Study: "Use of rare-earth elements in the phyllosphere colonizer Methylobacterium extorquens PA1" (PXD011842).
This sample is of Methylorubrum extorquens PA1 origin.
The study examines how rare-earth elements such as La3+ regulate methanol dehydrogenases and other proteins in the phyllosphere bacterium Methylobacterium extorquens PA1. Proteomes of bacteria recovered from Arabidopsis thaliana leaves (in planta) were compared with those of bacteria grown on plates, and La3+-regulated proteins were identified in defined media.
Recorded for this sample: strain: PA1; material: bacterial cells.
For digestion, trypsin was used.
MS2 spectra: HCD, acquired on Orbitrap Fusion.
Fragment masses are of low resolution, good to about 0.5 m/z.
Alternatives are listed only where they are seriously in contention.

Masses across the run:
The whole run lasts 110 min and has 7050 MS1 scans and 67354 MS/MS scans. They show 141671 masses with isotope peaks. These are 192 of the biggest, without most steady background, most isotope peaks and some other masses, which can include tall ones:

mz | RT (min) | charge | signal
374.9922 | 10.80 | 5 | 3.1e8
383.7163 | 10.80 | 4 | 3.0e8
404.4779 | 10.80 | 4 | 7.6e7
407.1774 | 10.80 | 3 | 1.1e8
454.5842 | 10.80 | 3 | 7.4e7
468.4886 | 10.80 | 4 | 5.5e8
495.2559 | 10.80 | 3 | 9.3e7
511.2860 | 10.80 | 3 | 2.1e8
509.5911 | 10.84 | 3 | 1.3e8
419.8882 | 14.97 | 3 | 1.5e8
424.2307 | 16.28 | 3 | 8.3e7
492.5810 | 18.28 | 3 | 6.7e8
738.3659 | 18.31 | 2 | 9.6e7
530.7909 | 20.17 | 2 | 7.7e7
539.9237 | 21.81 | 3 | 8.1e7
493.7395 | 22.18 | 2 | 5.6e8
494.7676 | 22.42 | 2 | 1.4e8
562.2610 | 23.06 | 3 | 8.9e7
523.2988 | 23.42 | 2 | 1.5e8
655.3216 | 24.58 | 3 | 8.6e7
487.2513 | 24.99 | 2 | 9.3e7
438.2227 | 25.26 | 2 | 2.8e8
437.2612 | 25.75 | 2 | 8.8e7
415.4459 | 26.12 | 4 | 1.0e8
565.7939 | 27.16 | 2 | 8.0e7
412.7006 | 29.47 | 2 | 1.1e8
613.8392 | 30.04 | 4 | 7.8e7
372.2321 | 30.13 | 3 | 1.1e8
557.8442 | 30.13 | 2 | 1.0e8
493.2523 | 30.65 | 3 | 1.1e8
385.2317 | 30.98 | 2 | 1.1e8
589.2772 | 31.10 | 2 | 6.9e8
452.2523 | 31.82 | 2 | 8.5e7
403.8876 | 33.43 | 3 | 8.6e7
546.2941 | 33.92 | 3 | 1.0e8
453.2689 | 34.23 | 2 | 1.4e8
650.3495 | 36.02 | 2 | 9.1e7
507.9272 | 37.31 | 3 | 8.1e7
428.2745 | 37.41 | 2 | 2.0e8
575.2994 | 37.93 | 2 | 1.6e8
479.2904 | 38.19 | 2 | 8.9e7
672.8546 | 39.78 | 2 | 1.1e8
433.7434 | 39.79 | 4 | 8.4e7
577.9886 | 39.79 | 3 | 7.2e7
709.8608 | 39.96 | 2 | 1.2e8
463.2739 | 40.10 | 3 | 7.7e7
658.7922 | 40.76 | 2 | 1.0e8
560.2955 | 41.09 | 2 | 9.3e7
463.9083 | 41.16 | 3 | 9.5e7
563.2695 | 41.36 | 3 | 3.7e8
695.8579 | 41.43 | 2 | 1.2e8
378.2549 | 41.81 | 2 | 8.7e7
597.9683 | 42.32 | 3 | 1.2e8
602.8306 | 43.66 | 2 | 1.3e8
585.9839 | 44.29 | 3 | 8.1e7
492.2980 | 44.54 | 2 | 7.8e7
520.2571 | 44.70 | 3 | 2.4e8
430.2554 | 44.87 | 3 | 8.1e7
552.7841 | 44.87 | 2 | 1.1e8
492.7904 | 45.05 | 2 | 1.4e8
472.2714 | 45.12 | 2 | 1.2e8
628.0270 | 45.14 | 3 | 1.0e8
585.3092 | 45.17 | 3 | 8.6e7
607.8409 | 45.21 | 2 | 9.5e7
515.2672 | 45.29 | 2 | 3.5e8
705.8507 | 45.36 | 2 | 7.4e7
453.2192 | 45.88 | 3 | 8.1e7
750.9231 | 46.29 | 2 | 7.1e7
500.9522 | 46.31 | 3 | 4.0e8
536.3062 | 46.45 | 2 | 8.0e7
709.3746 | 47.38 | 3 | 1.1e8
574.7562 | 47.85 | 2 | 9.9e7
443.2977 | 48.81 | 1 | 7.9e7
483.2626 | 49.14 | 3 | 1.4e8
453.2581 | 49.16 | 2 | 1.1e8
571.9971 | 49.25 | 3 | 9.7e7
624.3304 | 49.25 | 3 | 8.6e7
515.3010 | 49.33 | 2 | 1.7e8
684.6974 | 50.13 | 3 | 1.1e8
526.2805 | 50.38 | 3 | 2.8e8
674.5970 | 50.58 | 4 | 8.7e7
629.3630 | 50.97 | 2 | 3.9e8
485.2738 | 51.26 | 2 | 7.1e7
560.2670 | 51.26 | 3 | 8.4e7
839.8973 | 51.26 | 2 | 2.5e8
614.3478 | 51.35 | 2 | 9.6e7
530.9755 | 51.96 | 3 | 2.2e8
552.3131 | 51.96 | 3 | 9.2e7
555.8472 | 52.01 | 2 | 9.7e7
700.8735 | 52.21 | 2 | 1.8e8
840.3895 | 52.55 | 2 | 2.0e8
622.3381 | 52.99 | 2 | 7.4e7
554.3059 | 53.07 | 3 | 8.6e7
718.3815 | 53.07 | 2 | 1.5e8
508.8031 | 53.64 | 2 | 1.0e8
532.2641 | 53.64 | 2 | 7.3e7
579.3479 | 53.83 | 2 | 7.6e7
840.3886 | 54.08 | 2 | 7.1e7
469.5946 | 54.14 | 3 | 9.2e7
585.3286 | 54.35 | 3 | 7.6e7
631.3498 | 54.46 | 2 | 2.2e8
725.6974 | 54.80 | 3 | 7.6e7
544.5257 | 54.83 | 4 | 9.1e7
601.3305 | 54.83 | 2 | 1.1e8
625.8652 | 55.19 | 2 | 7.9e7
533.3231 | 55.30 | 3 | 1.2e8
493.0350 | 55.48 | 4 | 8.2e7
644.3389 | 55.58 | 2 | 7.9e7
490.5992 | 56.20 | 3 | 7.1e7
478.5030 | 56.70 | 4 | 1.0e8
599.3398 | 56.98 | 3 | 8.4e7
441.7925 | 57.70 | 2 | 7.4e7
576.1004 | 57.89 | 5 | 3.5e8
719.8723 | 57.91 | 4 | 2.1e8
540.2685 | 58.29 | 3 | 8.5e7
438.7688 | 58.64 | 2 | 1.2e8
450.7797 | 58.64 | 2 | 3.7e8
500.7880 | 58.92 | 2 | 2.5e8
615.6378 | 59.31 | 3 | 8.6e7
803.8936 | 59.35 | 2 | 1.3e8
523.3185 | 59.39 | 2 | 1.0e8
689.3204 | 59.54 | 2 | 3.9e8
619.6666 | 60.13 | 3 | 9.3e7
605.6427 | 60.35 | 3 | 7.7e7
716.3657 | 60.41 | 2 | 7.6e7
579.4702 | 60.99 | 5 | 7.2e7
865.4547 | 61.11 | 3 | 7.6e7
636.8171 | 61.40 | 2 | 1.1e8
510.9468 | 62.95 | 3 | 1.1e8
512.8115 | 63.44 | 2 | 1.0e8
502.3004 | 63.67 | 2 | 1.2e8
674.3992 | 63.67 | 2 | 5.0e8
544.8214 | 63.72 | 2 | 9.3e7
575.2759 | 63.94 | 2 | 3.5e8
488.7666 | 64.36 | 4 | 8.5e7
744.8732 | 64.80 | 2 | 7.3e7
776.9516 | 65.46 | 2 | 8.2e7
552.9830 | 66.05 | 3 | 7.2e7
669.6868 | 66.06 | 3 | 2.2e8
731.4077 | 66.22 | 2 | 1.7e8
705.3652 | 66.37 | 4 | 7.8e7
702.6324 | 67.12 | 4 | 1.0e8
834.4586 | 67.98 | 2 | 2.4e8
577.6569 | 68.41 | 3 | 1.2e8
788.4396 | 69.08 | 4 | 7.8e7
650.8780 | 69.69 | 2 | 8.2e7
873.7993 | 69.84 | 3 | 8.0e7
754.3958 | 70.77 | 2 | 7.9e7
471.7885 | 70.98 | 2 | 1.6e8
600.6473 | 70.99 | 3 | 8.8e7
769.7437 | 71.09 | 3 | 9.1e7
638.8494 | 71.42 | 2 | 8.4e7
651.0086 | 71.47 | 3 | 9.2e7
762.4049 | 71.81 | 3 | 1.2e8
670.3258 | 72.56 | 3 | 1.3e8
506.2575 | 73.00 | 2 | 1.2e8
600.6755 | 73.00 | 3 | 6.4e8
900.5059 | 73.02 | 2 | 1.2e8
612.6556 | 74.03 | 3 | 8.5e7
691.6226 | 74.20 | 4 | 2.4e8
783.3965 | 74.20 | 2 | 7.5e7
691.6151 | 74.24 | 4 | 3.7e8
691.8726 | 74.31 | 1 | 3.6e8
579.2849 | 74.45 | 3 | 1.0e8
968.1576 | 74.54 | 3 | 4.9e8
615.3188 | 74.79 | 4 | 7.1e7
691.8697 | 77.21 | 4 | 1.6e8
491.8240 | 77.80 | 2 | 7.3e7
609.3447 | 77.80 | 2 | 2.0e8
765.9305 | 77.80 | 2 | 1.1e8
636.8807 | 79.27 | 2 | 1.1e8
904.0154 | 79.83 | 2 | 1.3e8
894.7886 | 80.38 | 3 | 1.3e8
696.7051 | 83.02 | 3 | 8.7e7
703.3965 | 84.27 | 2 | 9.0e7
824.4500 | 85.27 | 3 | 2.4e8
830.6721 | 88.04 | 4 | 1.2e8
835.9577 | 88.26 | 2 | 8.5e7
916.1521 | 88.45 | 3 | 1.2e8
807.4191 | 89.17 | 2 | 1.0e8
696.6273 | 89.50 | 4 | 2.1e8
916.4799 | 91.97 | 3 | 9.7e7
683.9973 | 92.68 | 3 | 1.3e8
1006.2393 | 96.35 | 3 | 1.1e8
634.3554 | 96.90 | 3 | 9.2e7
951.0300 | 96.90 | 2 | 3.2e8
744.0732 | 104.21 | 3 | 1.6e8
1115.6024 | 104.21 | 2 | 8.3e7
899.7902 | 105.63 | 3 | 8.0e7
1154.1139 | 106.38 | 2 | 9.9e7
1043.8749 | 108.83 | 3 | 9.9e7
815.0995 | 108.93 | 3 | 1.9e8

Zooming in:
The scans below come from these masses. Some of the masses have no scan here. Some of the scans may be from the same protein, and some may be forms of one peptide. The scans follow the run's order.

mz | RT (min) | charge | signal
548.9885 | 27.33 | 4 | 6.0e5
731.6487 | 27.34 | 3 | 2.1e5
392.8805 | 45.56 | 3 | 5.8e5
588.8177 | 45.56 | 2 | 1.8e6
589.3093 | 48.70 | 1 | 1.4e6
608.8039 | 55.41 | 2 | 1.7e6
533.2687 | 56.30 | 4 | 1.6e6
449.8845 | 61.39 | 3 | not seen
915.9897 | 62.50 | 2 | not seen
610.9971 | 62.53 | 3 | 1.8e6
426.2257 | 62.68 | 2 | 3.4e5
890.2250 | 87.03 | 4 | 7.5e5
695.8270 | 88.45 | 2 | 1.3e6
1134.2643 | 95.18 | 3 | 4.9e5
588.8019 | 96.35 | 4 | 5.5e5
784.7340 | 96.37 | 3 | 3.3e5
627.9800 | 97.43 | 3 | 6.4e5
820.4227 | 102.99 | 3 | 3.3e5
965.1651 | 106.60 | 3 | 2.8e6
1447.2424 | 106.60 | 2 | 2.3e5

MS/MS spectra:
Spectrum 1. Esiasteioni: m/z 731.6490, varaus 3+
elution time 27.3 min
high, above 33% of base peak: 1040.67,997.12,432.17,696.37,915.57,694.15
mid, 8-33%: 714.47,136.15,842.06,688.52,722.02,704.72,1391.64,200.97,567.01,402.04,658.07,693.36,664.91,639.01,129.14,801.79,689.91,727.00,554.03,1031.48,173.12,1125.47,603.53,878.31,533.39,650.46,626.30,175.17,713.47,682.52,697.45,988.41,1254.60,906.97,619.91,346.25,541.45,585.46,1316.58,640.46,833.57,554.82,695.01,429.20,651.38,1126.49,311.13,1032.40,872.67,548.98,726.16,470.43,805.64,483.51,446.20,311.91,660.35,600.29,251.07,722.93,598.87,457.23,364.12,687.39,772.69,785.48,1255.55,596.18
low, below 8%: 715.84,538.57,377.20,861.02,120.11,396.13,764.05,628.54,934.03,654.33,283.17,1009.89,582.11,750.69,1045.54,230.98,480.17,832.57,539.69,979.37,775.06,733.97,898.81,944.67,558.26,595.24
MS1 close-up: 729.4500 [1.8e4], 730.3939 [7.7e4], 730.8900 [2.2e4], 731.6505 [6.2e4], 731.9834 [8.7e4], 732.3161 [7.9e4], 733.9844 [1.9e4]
Potential peptides:
1. ISYFYKHESC[Carbamidomethyl]GQC[Carbamidomethyl]TPC[Carbamidomethyl]R	0.99
Source protein: NADH-quinone oxidoreductase subunit F (nuoF, A0AAX3WMA2, Methylorubrum extorquens)
Marked peaks: 175.17 (y1) | 432.17 (y3) | 533.39 (y4) | 693.36 (y5) | 878.31 (y7) | 1125.47 (y9) | 1254.60 (y10) | 1391.64 (y11) | 696.37 (y11^2+) | 842.06 (y13^2+) | 915.57 (y14^2+) | 997.12 (y15^2+) | 1040.67 (y16^2+) | 694.15 (y16^3+) | 200.97 (b2) | 364.12 (b3) | 470.43 (b7^2+) | 1009.89 (b16^2+) | 346.25 (b3-H2O) | 785.48 (b6-NH3) | 173.12 (a2) | 120.11 (F immonium) | 136.15 (Y immonium) | 1126.49 (y9 M+1) | 1255.55 (y10 M+1)

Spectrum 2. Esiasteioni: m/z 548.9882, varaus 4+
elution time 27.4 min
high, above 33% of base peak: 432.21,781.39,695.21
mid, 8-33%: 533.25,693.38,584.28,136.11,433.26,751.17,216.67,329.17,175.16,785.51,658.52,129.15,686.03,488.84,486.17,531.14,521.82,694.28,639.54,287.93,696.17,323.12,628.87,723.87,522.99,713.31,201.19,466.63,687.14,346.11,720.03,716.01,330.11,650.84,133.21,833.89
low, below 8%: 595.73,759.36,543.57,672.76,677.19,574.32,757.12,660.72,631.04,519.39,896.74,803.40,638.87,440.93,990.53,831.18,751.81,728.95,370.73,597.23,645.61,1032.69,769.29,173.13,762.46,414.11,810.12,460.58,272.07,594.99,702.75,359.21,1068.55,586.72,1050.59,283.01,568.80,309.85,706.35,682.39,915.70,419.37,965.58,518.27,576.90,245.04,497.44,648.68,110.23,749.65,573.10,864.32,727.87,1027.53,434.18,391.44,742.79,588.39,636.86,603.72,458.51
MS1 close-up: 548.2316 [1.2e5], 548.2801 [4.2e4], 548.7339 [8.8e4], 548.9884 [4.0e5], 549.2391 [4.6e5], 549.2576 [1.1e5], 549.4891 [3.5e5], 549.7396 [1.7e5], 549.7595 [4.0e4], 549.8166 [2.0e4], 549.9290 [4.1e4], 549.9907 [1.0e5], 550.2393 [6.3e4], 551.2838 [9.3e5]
The same neutral mass as scan 1, at another charge and at about the same time. Recurring here: that scan's b2, y1, y3, y4 and y5.
Potential peptides:
1. ISYFYKHESC[Carbamidomethyl]GQC[Carbamidomethyl]TPC[Carbamidomethyl]R	0.99
Source protein: NADH-quinone oxidoreductase subunit F (nuoF, A0AAX3WMA2, Methylorubrum extorquens)
Marked peaks: 175.16 (y1) | 432.21 (y3) | 216.67 (y3^2+) | 533.25 (y4) | 693.38 (y5) | 201.19 (b2) | 1068.55 (b8) | 658.52 (b10^2+) | 751.17 (b12^2+) | 803.40 (y6-H2O) | 346.11 (b3-H2O) | 173.13 (a2) | 110.23 (H immonium) | 136.11 (Y immonium) | 433.26 (y3 M+1) | 694.28 (y5 M+1)

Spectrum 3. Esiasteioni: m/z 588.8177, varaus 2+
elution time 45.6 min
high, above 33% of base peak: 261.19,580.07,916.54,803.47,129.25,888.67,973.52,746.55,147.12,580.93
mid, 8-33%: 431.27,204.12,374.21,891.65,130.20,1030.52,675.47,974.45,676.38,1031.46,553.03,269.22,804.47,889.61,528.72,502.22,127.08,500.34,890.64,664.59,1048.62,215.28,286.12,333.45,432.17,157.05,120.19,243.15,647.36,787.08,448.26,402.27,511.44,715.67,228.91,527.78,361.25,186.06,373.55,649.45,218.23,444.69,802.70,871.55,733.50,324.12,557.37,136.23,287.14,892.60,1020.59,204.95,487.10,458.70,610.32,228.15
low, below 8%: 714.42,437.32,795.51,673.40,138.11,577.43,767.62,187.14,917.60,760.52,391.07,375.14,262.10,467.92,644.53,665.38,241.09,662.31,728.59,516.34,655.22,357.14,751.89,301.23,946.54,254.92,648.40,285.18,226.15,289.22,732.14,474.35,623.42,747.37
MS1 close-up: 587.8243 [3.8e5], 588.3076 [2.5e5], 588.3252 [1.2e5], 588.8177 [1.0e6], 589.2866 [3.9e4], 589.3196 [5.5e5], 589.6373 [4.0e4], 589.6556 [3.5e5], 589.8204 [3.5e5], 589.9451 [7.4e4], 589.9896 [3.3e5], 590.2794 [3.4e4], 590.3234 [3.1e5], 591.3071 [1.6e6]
Potential peptides:
1. RGGAWFAGLGGK	0.99
Source protein: NADH-quinone oxidoreductase subunit F (nuoF, A0AAX3WMA2, Methylorubrum extorquens)
Marked peaks: 147.12 (y1) | 204.12 (y2) | 261.19 (y3) | 374.21 (y4) | 431.27 (y5) | 502.22 (y6) | 649.45 (y7) | 1020.59 (y11) | 675.47 (b6) | 746.55 (b7) | 803.47 (b8) | 916.54 (b9) | 973.52 (b10) | 1030.52 (b11) | 357.14 (y4-NH3) | 946.54 (y10-NH3) | 324.12 (b4-H2O) | 500.34 (a5) | 647.36 (a6) | 129.25 (a1 or y1-H2O) | 186.06 (y2-H2O or a2) | 243.15 (a3 or y3-H2O) | 580.07 (p-H2O^2+) | 120.19 (F immonium) | 375.14 (y4 M+1) | 747.37 (b7 M+1) | 804.47 (b8 M+1) | 917.60 (b9 M+1) | 974.45 (b10 M+1) | 1031.46 (b11 M+1)

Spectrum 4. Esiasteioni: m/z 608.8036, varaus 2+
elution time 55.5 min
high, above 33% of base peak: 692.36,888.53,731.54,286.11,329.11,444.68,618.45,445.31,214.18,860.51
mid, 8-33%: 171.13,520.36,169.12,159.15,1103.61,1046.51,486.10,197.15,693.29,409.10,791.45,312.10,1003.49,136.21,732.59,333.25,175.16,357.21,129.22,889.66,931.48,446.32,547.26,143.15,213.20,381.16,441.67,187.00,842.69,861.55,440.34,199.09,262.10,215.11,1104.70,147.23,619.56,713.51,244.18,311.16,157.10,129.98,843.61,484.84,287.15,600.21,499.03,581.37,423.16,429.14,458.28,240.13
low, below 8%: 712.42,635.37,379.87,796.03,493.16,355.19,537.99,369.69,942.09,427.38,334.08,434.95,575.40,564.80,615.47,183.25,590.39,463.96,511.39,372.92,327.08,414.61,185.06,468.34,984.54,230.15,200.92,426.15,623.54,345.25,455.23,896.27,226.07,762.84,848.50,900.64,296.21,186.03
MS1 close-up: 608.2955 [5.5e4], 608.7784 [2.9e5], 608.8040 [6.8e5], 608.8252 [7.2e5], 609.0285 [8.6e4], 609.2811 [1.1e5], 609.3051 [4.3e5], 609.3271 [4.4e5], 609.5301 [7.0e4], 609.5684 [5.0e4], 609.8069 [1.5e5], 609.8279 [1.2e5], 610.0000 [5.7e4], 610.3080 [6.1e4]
Potential peptides:
1. VNDPVGDMLTR	0.99
Source protein: Small ribosomal subunit protein uS8 (rpsH, A0A1S1PAI5, Methylorubrum extorquens)
Marked peaks: 175.16 (y1) | 520.36 (y4) | 635.37 (y5) | 692.36 (y6) | 791.45 (y7) | 888.53 (y8) | 444.68 (y8^2+) | 1003.49 (y9) | 214.18 (b2) | 329.11 (b3) | 426.15 (b4) | 157.10 (y1-H2O) | 197.15 (b2-NH3) | 311.16 (b3-H2O) | 312.10 (b3-NH3) | 693.29 (y6 M+1) | 889.66 (y8 M+1)

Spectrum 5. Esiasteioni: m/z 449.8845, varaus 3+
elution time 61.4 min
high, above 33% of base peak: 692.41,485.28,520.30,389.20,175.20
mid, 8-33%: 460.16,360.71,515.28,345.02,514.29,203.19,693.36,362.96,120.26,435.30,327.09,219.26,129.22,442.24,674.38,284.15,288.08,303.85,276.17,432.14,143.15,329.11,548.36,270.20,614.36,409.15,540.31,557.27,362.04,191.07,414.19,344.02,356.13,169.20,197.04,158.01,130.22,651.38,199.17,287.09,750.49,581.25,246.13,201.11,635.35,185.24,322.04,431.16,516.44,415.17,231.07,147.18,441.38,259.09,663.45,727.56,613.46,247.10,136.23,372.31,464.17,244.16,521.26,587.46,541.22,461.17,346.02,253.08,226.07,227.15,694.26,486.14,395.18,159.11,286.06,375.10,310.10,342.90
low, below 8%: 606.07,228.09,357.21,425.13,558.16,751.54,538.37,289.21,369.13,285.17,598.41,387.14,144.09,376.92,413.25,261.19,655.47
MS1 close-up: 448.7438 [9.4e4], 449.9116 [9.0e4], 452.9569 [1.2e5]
Compared with scan 4, the neutral mass is about 131.04 Da heavier. Shared peaks include scan 4's y1, y4, y5 and y6. Moved by the same mass: scan 4's b2 to 345.02 (b3 here), b3 to 460.16 (b4 here), b4 to 557.27 (b5 here).
Potential peptides:
1. MVNDPVGDMLTR	0.99
Source protein: Small ribosomal subunit protein uS8 (rpsH, A0A1S1PAI5, Methylorubrum extorquens)
Marked peaks: 175.20 (y1) | 276.17 (y2) | 389.20 (y3) | 520.30 (y4) | 635.35 (y5) | 692.41 (y6) | 231.07 (b2) | 345.02 (b3) | 460.16 (b4) | 557.27 (b5) | 587.46 (b11^2+) | 461.17 (b4 M+1) | 521.26 (y4 M+1) | 693.36 (y6 M+1)

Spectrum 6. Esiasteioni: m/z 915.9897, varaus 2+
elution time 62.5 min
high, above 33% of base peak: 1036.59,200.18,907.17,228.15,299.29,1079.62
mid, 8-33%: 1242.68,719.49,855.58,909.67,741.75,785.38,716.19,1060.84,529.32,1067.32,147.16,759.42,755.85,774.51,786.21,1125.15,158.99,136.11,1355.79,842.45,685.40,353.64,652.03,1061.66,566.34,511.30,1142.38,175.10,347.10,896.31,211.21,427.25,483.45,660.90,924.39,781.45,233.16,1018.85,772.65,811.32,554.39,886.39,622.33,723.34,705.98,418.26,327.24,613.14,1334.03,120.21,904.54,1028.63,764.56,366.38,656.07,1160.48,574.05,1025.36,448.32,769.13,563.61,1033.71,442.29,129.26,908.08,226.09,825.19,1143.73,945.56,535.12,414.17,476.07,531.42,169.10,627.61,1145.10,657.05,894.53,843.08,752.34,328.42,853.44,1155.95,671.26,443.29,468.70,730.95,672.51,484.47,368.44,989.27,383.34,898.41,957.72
Potential peptides:
1. IFTNLYGLHSPGLEAAK	0.99
Source protein: NADH-quinone oxidoreductase subunit F (nuoF, A0AAX3WMA2, Methylorubrum extorquens)
Marked peaks: 147.16 (y1) | 418.26 (y4) | 531.42 (y5) | 685.40 (y7) | 1079.62 (y11) | 1242.68 (y12) | 1355.79 (y13) | 752.34 (b6) | 200.18 (y2-H2O) | 904.54 (b8-H2O) | 233.16 (a2) | 448.32 (a4) | 781.45 (a7) | 907.17 (p-H2O^2+) | 120.21 (F immonium) | 136.11 (Y immonium)

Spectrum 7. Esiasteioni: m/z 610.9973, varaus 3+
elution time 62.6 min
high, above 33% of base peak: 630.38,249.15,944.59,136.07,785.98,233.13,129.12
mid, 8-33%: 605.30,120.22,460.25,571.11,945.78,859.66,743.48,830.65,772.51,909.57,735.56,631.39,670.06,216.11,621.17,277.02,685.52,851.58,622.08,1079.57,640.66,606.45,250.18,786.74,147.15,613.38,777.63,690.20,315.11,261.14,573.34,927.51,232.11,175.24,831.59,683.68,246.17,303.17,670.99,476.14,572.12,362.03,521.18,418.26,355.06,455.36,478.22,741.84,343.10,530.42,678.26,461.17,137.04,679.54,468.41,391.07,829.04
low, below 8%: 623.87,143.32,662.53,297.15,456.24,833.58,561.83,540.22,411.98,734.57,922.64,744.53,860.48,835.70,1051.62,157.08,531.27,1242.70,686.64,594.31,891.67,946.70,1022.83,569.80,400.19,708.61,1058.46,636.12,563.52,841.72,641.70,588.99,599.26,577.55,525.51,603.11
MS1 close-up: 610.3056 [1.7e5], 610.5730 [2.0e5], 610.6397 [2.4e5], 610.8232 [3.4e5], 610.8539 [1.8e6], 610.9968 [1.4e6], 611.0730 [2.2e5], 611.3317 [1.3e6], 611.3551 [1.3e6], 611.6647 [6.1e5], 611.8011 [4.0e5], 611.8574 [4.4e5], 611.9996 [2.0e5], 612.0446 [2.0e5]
The same neutral mass as scan 6, in a different charge state and at about the same time. Recurring here: that scan's y1, y4, y7, y11 and y12.
Potential peptides:
1. IFTNLYGLHSPGLEAAK	0.99
Source protein: NADH-quinone oxidoreductase subunit F (nuoF, A0AAX3WMA2, Methylorubrum extorquens)
Marked peaks: 147.15 (y1) | 418.26 (y4) | 685.52 (y7) | 772.51 (y8) | 909.57 (y9) | 455.36 (y9^2+) | 1022.83 (y10) | 1079.57 (y11) | 1242.70 (y12) | 785.98 (y15^2+) | 859.66 (y16^2+) | 261.14 (b2) | 476.14 (b4) | 922.64 (b8) | 530.42 (b9^2+) | 129.12 (y1-H2O) | 734.57 (b6-H2O) | 233.13 (a2) | 735.56 (y14^2+ or b6-NH3) | 605.30 (p-H2O^3+) | 120.22 (F immonium) | 136.07 (Y immonium) | 686.64 (y7 M+1)

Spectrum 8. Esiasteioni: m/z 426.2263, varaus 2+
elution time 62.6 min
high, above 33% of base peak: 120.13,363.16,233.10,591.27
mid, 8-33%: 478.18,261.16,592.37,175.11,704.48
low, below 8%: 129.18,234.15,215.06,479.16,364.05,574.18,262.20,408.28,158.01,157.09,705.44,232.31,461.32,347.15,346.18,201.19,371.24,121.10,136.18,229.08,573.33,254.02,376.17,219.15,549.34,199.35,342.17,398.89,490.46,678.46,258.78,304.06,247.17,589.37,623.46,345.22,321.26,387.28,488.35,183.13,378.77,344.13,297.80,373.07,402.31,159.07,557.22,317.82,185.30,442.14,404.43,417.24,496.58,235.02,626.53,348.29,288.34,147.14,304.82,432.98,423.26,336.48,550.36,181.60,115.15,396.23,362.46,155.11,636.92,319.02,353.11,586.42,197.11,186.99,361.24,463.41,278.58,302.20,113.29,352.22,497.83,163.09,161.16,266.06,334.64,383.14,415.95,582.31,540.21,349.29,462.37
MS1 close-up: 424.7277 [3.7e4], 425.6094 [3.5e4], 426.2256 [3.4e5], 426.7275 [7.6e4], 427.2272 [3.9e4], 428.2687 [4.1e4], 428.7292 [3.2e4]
Potential peptides:
1. FLLDMGR	0.99
Source protein: NADH-quinone oxidoreductase subunit F (nuoF, A0AAX3WMA2, Methylorubrum extorquens)
Marked peaks: 175.11 (y1) | 363.16 (y3) | 478.18 (y4) | 591.27 (y5) | 704.48 (y6) | 261.16 (b2) | 157.09 (y1-H2O) | 215.06 (y2-NH3) | 345.22 (y3-H2O) | 573.33 (y5-H2O) | 233.10 (a2) | 364.05 (y3 M+1) | 479.16 (y4 M+1) | 592.37 (y5 M+1) | 705.44 (y6 M+1)

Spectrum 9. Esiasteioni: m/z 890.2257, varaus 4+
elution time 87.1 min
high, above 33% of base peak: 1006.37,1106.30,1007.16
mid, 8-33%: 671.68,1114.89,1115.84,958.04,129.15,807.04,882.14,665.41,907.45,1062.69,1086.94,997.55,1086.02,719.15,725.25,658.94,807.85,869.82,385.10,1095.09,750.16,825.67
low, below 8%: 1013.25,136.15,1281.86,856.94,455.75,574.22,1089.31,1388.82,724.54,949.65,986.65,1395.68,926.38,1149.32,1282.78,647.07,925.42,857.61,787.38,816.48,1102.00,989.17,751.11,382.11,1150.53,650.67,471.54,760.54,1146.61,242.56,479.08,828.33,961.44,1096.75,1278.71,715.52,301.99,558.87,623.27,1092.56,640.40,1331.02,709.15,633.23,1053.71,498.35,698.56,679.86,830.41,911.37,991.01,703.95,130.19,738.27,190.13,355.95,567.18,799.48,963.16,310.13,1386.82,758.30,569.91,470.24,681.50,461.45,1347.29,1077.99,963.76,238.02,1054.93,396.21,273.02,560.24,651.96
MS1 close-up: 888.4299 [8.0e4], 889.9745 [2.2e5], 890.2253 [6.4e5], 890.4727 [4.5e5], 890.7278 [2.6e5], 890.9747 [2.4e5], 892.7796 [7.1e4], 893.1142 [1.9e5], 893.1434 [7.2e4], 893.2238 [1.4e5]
Potential peptides:
1. LKPPFPANMGLYGC[Carbamidomethyl]PTTVNNVESIAVAGTILRR via the M+1 peak	0.75
2. LKPPFPANMGLYGC[Carbamidomethyl]PTTVN[Deamidated]NVESIAVAGTILRR	0.10
3. LKPPFPANMGLYGC[Carbamidomethyl]PTTVNN[Deamidated]VESIAVAGTILRR	0.05
The extra dalton could be deamidation or an isotope peak.
Source protein: NADH-quinone oxidoreductase subunit F (nuoF, A0AAX3WMA2, Methylorubrum extorquens)
Marked peaks (first sequence): 715.52 (y6) | 750.16 (y14^2+) | 807.04 (y15^2+) | 907.45 (y17^2+) | 958.04 (y18^2+) | 1006.37 (y19^2+) | 1086.02 (y20^2+) | 1114.89 (y21^2+) | 1106.30 (y31^3+) | 1386.82 (b13) | 1086.94 (b20^2+) | 640.40 (y5-H2O) | 997.55 (y19-NH3^2+ or y19-H2O^2+) | 136.15 (Y immonium)

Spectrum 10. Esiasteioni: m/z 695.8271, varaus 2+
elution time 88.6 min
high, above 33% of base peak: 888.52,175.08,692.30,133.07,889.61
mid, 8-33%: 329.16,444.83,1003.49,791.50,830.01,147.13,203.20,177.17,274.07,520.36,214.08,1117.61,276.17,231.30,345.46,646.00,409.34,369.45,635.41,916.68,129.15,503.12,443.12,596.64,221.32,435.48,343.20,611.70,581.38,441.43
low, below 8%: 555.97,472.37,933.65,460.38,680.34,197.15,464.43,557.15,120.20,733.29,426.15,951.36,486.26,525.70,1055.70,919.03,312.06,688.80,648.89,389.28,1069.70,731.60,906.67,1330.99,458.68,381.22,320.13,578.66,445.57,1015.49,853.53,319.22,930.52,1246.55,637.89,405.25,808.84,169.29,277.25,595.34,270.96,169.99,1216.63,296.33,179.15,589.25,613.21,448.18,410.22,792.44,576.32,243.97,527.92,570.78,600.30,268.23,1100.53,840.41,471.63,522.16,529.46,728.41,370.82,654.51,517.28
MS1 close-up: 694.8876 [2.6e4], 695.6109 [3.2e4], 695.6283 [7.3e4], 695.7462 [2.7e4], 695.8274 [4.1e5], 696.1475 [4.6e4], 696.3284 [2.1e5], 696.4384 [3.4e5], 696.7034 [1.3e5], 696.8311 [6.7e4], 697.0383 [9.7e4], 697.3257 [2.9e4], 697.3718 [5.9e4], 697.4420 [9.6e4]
Relative to scan 5, the neutral mass is about 43.01 Da heavier. Recurring here: scan 5's y2, y3, y4, y5 and y6. Moved by the same mass: scan 5's b2 to 274.07, b4 to 503.12, b5 to 600.30.
Potential peptides:
1. [Carbamyl]-MVNDPVGDMLTR	0.80
2. something else	0.20
Source protein: Small ribosomal subunit protein uS8 (rpsH, A0A1S1PAI5, Methylorubrum extorquens), if the peptide is right
Marked peaks: 276.17 (y2) | 389.28 (y3) | 520.36 (y4) | 635.41 (y5) | 692.30 (y6) | 791.50 (y7) | 888.52 (y8) | 444.83 (y8^2+) | 1003.49 (y9) | 1117.61 (y10) | 274.07 (b2) | 503.12 (b4) | 600.30 (b5) | 1100.53 (y10-NH3) | 486.26 (b4-NH3) | 147.13 (a1) | 728.41 (a7) | 175.08 (b1 or y1) | 792.44 (y7 M+1) | 889.61 (y8 M+1)

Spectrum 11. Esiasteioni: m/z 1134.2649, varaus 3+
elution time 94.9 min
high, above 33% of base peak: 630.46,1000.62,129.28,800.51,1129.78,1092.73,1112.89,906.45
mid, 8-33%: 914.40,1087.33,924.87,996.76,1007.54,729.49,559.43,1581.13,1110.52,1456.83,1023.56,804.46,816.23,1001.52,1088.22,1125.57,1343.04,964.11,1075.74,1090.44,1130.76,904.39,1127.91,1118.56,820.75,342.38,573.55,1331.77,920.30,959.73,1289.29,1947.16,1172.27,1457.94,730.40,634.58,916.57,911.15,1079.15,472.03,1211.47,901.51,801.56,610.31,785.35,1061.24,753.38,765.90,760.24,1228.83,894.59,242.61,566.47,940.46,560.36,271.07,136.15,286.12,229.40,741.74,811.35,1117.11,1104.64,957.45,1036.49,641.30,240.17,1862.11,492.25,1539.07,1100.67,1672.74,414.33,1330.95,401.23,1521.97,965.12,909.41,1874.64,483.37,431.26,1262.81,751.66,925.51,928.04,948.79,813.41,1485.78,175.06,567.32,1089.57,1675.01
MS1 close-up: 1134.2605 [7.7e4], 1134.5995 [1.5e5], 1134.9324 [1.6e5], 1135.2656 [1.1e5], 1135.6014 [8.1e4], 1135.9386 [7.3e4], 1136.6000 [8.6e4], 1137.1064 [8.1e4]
Potential peptides:
1. LKPPFPANMGLYGC[Carbamidomethyl]PTTVNNVESIAVAGTILR	0.99
Source protein: NADH-quinone oxidoreductase subunit F (nuoF, A0AAX3WMA2, Methylorubrum extorquens)
Marked peaks: 175.06 (y1) | 559.43 (y5) | 630.46 (y6) | 729.49 (y7) | 800.51 (y8) | 1000.62 (y10) | 1129.78 (y11) | 1228.83 (y12) | 1456.83 (y14) | 928.04 (y18^2+) | 751.66 (b7) | 996.76 (b9) | 1087.33 (b20^2+) | 914.40 (b17-H2O^2+) | 964.11 (b18-H2O^2+) | 401.23 (y3 or y8^2+) | 136.15 (Y immonium) | 560.36 (y5 M+1) | 730.40 (y7 M+1) | 801.56 (y8 M+1) | 1001.52 (y10 M+1) | 1130.76 (y11 M+1) | 1457.94 (y14 M+1)

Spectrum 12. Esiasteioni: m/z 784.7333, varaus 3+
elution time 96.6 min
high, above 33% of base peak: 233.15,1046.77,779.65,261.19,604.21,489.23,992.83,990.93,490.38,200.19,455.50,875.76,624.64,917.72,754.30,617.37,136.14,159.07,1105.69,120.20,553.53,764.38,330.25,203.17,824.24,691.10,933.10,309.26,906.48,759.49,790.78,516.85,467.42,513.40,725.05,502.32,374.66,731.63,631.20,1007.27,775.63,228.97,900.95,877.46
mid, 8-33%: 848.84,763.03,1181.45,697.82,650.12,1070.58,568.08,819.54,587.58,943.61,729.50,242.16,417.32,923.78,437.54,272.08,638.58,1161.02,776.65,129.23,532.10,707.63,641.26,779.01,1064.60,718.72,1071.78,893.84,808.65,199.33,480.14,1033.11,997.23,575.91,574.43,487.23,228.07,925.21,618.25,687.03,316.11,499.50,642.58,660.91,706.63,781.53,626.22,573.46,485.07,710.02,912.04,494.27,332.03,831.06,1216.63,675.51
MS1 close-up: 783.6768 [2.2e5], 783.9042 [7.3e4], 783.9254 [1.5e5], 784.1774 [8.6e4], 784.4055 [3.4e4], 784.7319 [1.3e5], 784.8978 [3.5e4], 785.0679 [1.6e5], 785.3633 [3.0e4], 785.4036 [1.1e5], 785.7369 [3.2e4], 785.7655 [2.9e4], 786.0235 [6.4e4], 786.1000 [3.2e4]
Potential peptides:
1. FLLDMGRDWIIDEMKGSGLR	0.99
Source protein: NADH-quinone oxidoreductase subunit F (nuoF, A0AAX3WMA2, Methylorubrum extorquens)
Marked peaks: 617.37 (y6) | 877.46 (y8) | 1105.69 (y10) | 553.53 (y10^2+) | 1046.77 (y18^2+) | 261.19 (b2) | 417.32 (b7^2+) | 568.08 (b9^2+) | 624.64 (b10^2+) | 641.26 (b16^3+) | 1033.11 (b18^2+) | 233.15 (a2) | 489.23 (y5 or b4) | 779.01 (p-H2O^3+) | 120.20 (F immonium) | 159.07 (W immonium) | 618.25 (y6 M+1)

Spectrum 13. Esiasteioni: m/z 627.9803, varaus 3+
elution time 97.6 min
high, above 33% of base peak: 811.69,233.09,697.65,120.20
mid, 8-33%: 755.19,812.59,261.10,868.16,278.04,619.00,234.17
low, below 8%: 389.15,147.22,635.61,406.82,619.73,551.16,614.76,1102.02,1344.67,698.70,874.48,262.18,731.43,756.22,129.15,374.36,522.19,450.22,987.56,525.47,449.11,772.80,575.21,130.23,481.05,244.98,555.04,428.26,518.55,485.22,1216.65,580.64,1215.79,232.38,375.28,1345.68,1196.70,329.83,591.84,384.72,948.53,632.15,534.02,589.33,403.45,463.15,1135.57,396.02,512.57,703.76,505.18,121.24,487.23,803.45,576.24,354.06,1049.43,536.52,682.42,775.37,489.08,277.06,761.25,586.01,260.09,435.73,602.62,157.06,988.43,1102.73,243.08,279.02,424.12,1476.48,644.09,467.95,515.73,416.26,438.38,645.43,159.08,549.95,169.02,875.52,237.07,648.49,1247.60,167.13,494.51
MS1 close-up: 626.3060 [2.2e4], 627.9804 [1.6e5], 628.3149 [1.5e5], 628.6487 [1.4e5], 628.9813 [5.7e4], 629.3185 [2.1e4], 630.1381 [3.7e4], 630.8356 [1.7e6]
Potential peptides:
1. FLLDMGRDWIIDEMK	0.99
Source protein: NADH-quinone oxidoreductase subunit F (nuoF, A0AAX3WMA2, Methylorubrum extorquens)
Marked peaks: 278.04 (y2) | 522.19 (y4) | 1049.43 (y8) | 697.65 (y11^2+) | 755.19 (y12^2+) | 811.69 (y13^2+) | 261.10 (b2) | 489.08 (b4) | 948.53 (b8) | 1247.60 (b10) | 389.15 (y3-H2O) | 505.18 (y4-NH3) | 243.08 (b2-H2O) | 233.09 (a2) | 868.16 (y14^2+ or b14^2+) | 120.20 (F immonium) | 159.08 (W immonium)

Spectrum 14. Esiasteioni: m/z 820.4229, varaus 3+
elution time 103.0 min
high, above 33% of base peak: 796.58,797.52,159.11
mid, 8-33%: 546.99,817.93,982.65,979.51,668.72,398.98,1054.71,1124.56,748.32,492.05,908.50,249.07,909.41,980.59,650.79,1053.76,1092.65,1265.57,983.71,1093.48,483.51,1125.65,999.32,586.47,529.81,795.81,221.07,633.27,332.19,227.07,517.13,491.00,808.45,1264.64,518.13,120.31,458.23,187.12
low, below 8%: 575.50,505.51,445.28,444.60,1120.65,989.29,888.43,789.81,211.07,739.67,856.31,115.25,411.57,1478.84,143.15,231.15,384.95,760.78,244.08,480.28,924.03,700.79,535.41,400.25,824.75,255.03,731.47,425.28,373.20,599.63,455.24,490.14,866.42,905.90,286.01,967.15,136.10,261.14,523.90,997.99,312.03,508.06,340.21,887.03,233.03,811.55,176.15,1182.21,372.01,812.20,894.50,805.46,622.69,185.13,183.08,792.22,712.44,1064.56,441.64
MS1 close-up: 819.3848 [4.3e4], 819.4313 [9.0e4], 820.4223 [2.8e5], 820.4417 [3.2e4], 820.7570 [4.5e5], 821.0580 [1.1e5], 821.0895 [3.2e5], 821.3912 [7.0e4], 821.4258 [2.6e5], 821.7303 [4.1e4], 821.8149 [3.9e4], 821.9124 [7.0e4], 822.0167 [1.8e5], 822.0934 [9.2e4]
Potential peptides:
1. [Gln->pyro-Glu]-QVEGHTIC[Carbamidomethyl]ALGDAAAWPIQGLIR	0.99
Source protein: NADH-quinone oxidoreductase subunit F (nuoF, A0AAX3WMA2, Methylorubrum extorquens)
Marked peaks: 458.23 (y4) | 586.47 (y5) | 796.58 (y7) | 398.98 (y7^2+) | 982.65 (y8) | 492.05 (y8^2+) | 1053.76 (y9) | 1124.56 (y10) | 211.07 (b2) | 340.21 (b3) | 748.32 (b7) | 908.50 (b8) | 979.51 (b9) | 1092.65 (b10) | 546.99 (b10^2+) | 575.50 (b11^2+) | 1264.64 (b12) | 633.27 (b12^2+) | 668.72 (b13^2+) | 739.67 (b15^2+) | 517.13 (b5-NH3) | 183.08 (a2) | 159.11 (W immonium) | 797.52 (y7 M+1) | 980.59 (b9 M+1) | 983.71 (y8 M+1) | 1125.65 (y10 M+1)

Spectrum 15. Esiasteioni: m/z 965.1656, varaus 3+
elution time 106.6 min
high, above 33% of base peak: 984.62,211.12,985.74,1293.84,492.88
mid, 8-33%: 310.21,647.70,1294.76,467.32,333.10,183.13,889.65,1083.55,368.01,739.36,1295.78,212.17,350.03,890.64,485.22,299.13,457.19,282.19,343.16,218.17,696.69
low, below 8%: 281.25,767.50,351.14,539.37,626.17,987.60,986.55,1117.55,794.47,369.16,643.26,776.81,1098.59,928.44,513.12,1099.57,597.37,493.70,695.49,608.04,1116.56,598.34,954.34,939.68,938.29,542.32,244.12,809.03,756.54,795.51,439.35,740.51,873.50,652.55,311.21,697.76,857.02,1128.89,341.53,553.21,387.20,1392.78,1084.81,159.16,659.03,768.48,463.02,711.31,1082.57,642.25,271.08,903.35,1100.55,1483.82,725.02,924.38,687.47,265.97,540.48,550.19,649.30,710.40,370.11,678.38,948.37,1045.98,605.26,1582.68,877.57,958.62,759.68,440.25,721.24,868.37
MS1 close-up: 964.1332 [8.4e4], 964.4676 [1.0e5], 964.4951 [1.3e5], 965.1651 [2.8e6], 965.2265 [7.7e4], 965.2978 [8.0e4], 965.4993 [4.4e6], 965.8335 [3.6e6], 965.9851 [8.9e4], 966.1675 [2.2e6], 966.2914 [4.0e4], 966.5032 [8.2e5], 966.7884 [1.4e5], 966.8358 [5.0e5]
Potential peptides:
1. GGWDNLLC[Carbamidomethyl]SIPGGSSVPLVPAEQIIDAK	0.90
Source protein: NADH-quinone oxidoreductase subunit F (nuoF, A0AAX3WMA2, Methylorubrum extorquens)
Marked peaks: 218.17 (y2) | 333.10 (y3) | 687.47 (y6) | 984.62 (y9) | 492.88 (y9^2+) | 1083.55 (y10) | 1293.84 (y12) | 647.70 (y12^2+) | 1392.78 (y13) | 889.65 (y18^2+) | 643.26 (b6) | 756.54 (b7) | 1116.56 (b10) | 739.36 (b7-NH3) | 1098.59 (b10-H2O) | 159.16 (W immonium) | 985.74 (y9 M+1) | 1294.76 (y12 M+1)

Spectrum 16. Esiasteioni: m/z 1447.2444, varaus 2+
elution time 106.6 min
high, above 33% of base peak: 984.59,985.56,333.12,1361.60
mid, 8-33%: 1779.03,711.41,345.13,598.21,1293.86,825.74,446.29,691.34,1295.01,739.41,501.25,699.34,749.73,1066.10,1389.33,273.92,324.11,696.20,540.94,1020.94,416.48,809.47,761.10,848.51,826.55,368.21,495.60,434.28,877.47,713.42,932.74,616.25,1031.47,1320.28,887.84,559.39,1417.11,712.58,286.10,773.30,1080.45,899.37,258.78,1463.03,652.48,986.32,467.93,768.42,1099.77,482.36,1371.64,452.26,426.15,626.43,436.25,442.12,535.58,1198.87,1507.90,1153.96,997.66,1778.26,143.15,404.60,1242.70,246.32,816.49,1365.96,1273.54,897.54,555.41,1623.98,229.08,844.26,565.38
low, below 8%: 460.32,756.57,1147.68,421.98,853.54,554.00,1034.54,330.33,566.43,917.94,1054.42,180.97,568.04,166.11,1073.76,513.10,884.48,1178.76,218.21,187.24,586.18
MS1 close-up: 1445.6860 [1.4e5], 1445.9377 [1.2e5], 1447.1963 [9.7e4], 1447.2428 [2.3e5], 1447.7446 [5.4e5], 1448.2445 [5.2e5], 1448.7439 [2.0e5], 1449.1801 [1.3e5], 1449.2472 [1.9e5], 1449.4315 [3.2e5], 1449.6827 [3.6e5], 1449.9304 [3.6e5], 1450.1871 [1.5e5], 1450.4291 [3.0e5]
The same neutral mass as scan 15, at another charge and at about the same time. Shared peaks include that scan's b7, y2, y3, y9 and y12.
Potential peptides:
1. GGWDNLLC[Carbamidomethyl]SIPGGSSVPLVPAEQIIDAK	0.90
Source protein: NADH-quinone oxidoreductase subunit F (nuoF, A0AAX3WMA2, Methylorubrum extorquens)
Marked peaks: 218.21 (y2) | 333.12 (y3) | 446.29 (y4) | 559.39 (y5) | 816.49 (y7) | 984.59 (y9) | 1293.86 (y12) | 1623.98 (y16) | 1778.26 (y18) | 756.57 (b7) | 1178.76 (y11-H2O) | 513.10 (b5-NH3) | 626.43 (b6-NH3) | 739.41 (b7-NH3) | 899.37 (b8-NH3) | 1242.70 (a12) | 985.56 (y9 M+1) | 1295.01 (y12 M+1)

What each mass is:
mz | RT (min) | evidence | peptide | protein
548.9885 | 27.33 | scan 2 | ISYFYKHESC[Carbamidomethyl]GQC[Carbamidomethyl]TPC[Carbamidomethyl]R | nuoF
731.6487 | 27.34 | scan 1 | ISYFYKHESC[Carbamidomethyl]GQC[Carbamidomethyl]TPC[Carbamidomethyl]R | nuoF
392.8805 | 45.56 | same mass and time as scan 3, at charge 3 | RGGAWFAGLGGK | nuoF
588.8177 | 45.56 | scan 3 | RGGAWFAGLGGK | nuoF
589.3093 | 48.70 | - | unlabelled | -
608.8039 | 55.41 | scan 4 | VNDPVGDMLTR | rpsH
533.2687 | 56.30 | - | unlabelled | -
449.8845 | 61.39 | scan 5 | MVNDPVGDMLTR | rpsH
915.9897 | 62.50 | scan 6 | IFTNLYGLHSPGLEAAK | nuoF
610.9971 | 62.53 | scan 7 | IFTNLYGLHSPGLEAAK | nuoF
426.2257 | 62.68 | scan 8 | FLLDMGR | nuoF
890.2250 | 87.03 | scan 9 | LKPPFPANMGLYGC[Carbamidomethyl]PTTVNNVESIAVAGTILRR via the M+1 peak (uncertain) | nuoF
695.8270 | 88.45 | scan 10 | [Carbamyl]-MVNDPVGDMLTR (uncertain) | rpsH, if the peptide is right
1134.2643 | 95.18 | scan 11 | LKPPFPANMGLYGC[Carbamidomethyl]PTTVNNVESIAVAGTILR | nuoF
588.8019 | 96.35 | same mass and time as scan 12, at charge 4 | FLLDMGRDWIIDEMKGSGLR | nuoF
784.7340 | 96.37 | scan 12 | FLLDMGRDWIIDEMKGSGLR | nuoF
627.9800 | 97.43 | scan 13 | FLLDMGRDWIIDEMK | nuoF
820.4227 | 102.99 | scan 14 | [Gln->pyro-Glu]-QVEGHTIC[Carbamidomethyl]ALGDAAAWPIQGLIR | nuoF
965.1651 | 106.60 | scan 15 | GGWDNLLC[Carbamidomethyl]SIPGGSSVPLVPAEQIIDAK | nuoF
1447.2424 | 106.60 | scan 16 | GGWDNLLC[Carbamidomethyl]SIPGGSSVPLVPAEQIIDAK | nuoF

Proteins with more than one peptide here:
- Scans 1, 2, 3, 6, 7, 8, 9, 11, 12, 13, 14, 15 and 16: 10 peptides of NADH-quinone oxidoreductase subunit F (nuoF, A0AAX3WMA2, Methylorubrum extorquens). These scans cover residues 8-24, 34-53, 191-234, 275-302, 336-352 and 384-406 of its 433 residues.
- Scans 4 and 5: 2 peptides of Small ribosomal subunit protein uS8 (rpsH, A0A1S1PAI5, Methylorubrum extorquens). These scans cover residues 1-12 of its 131 residues. Scan 10 may belong here too.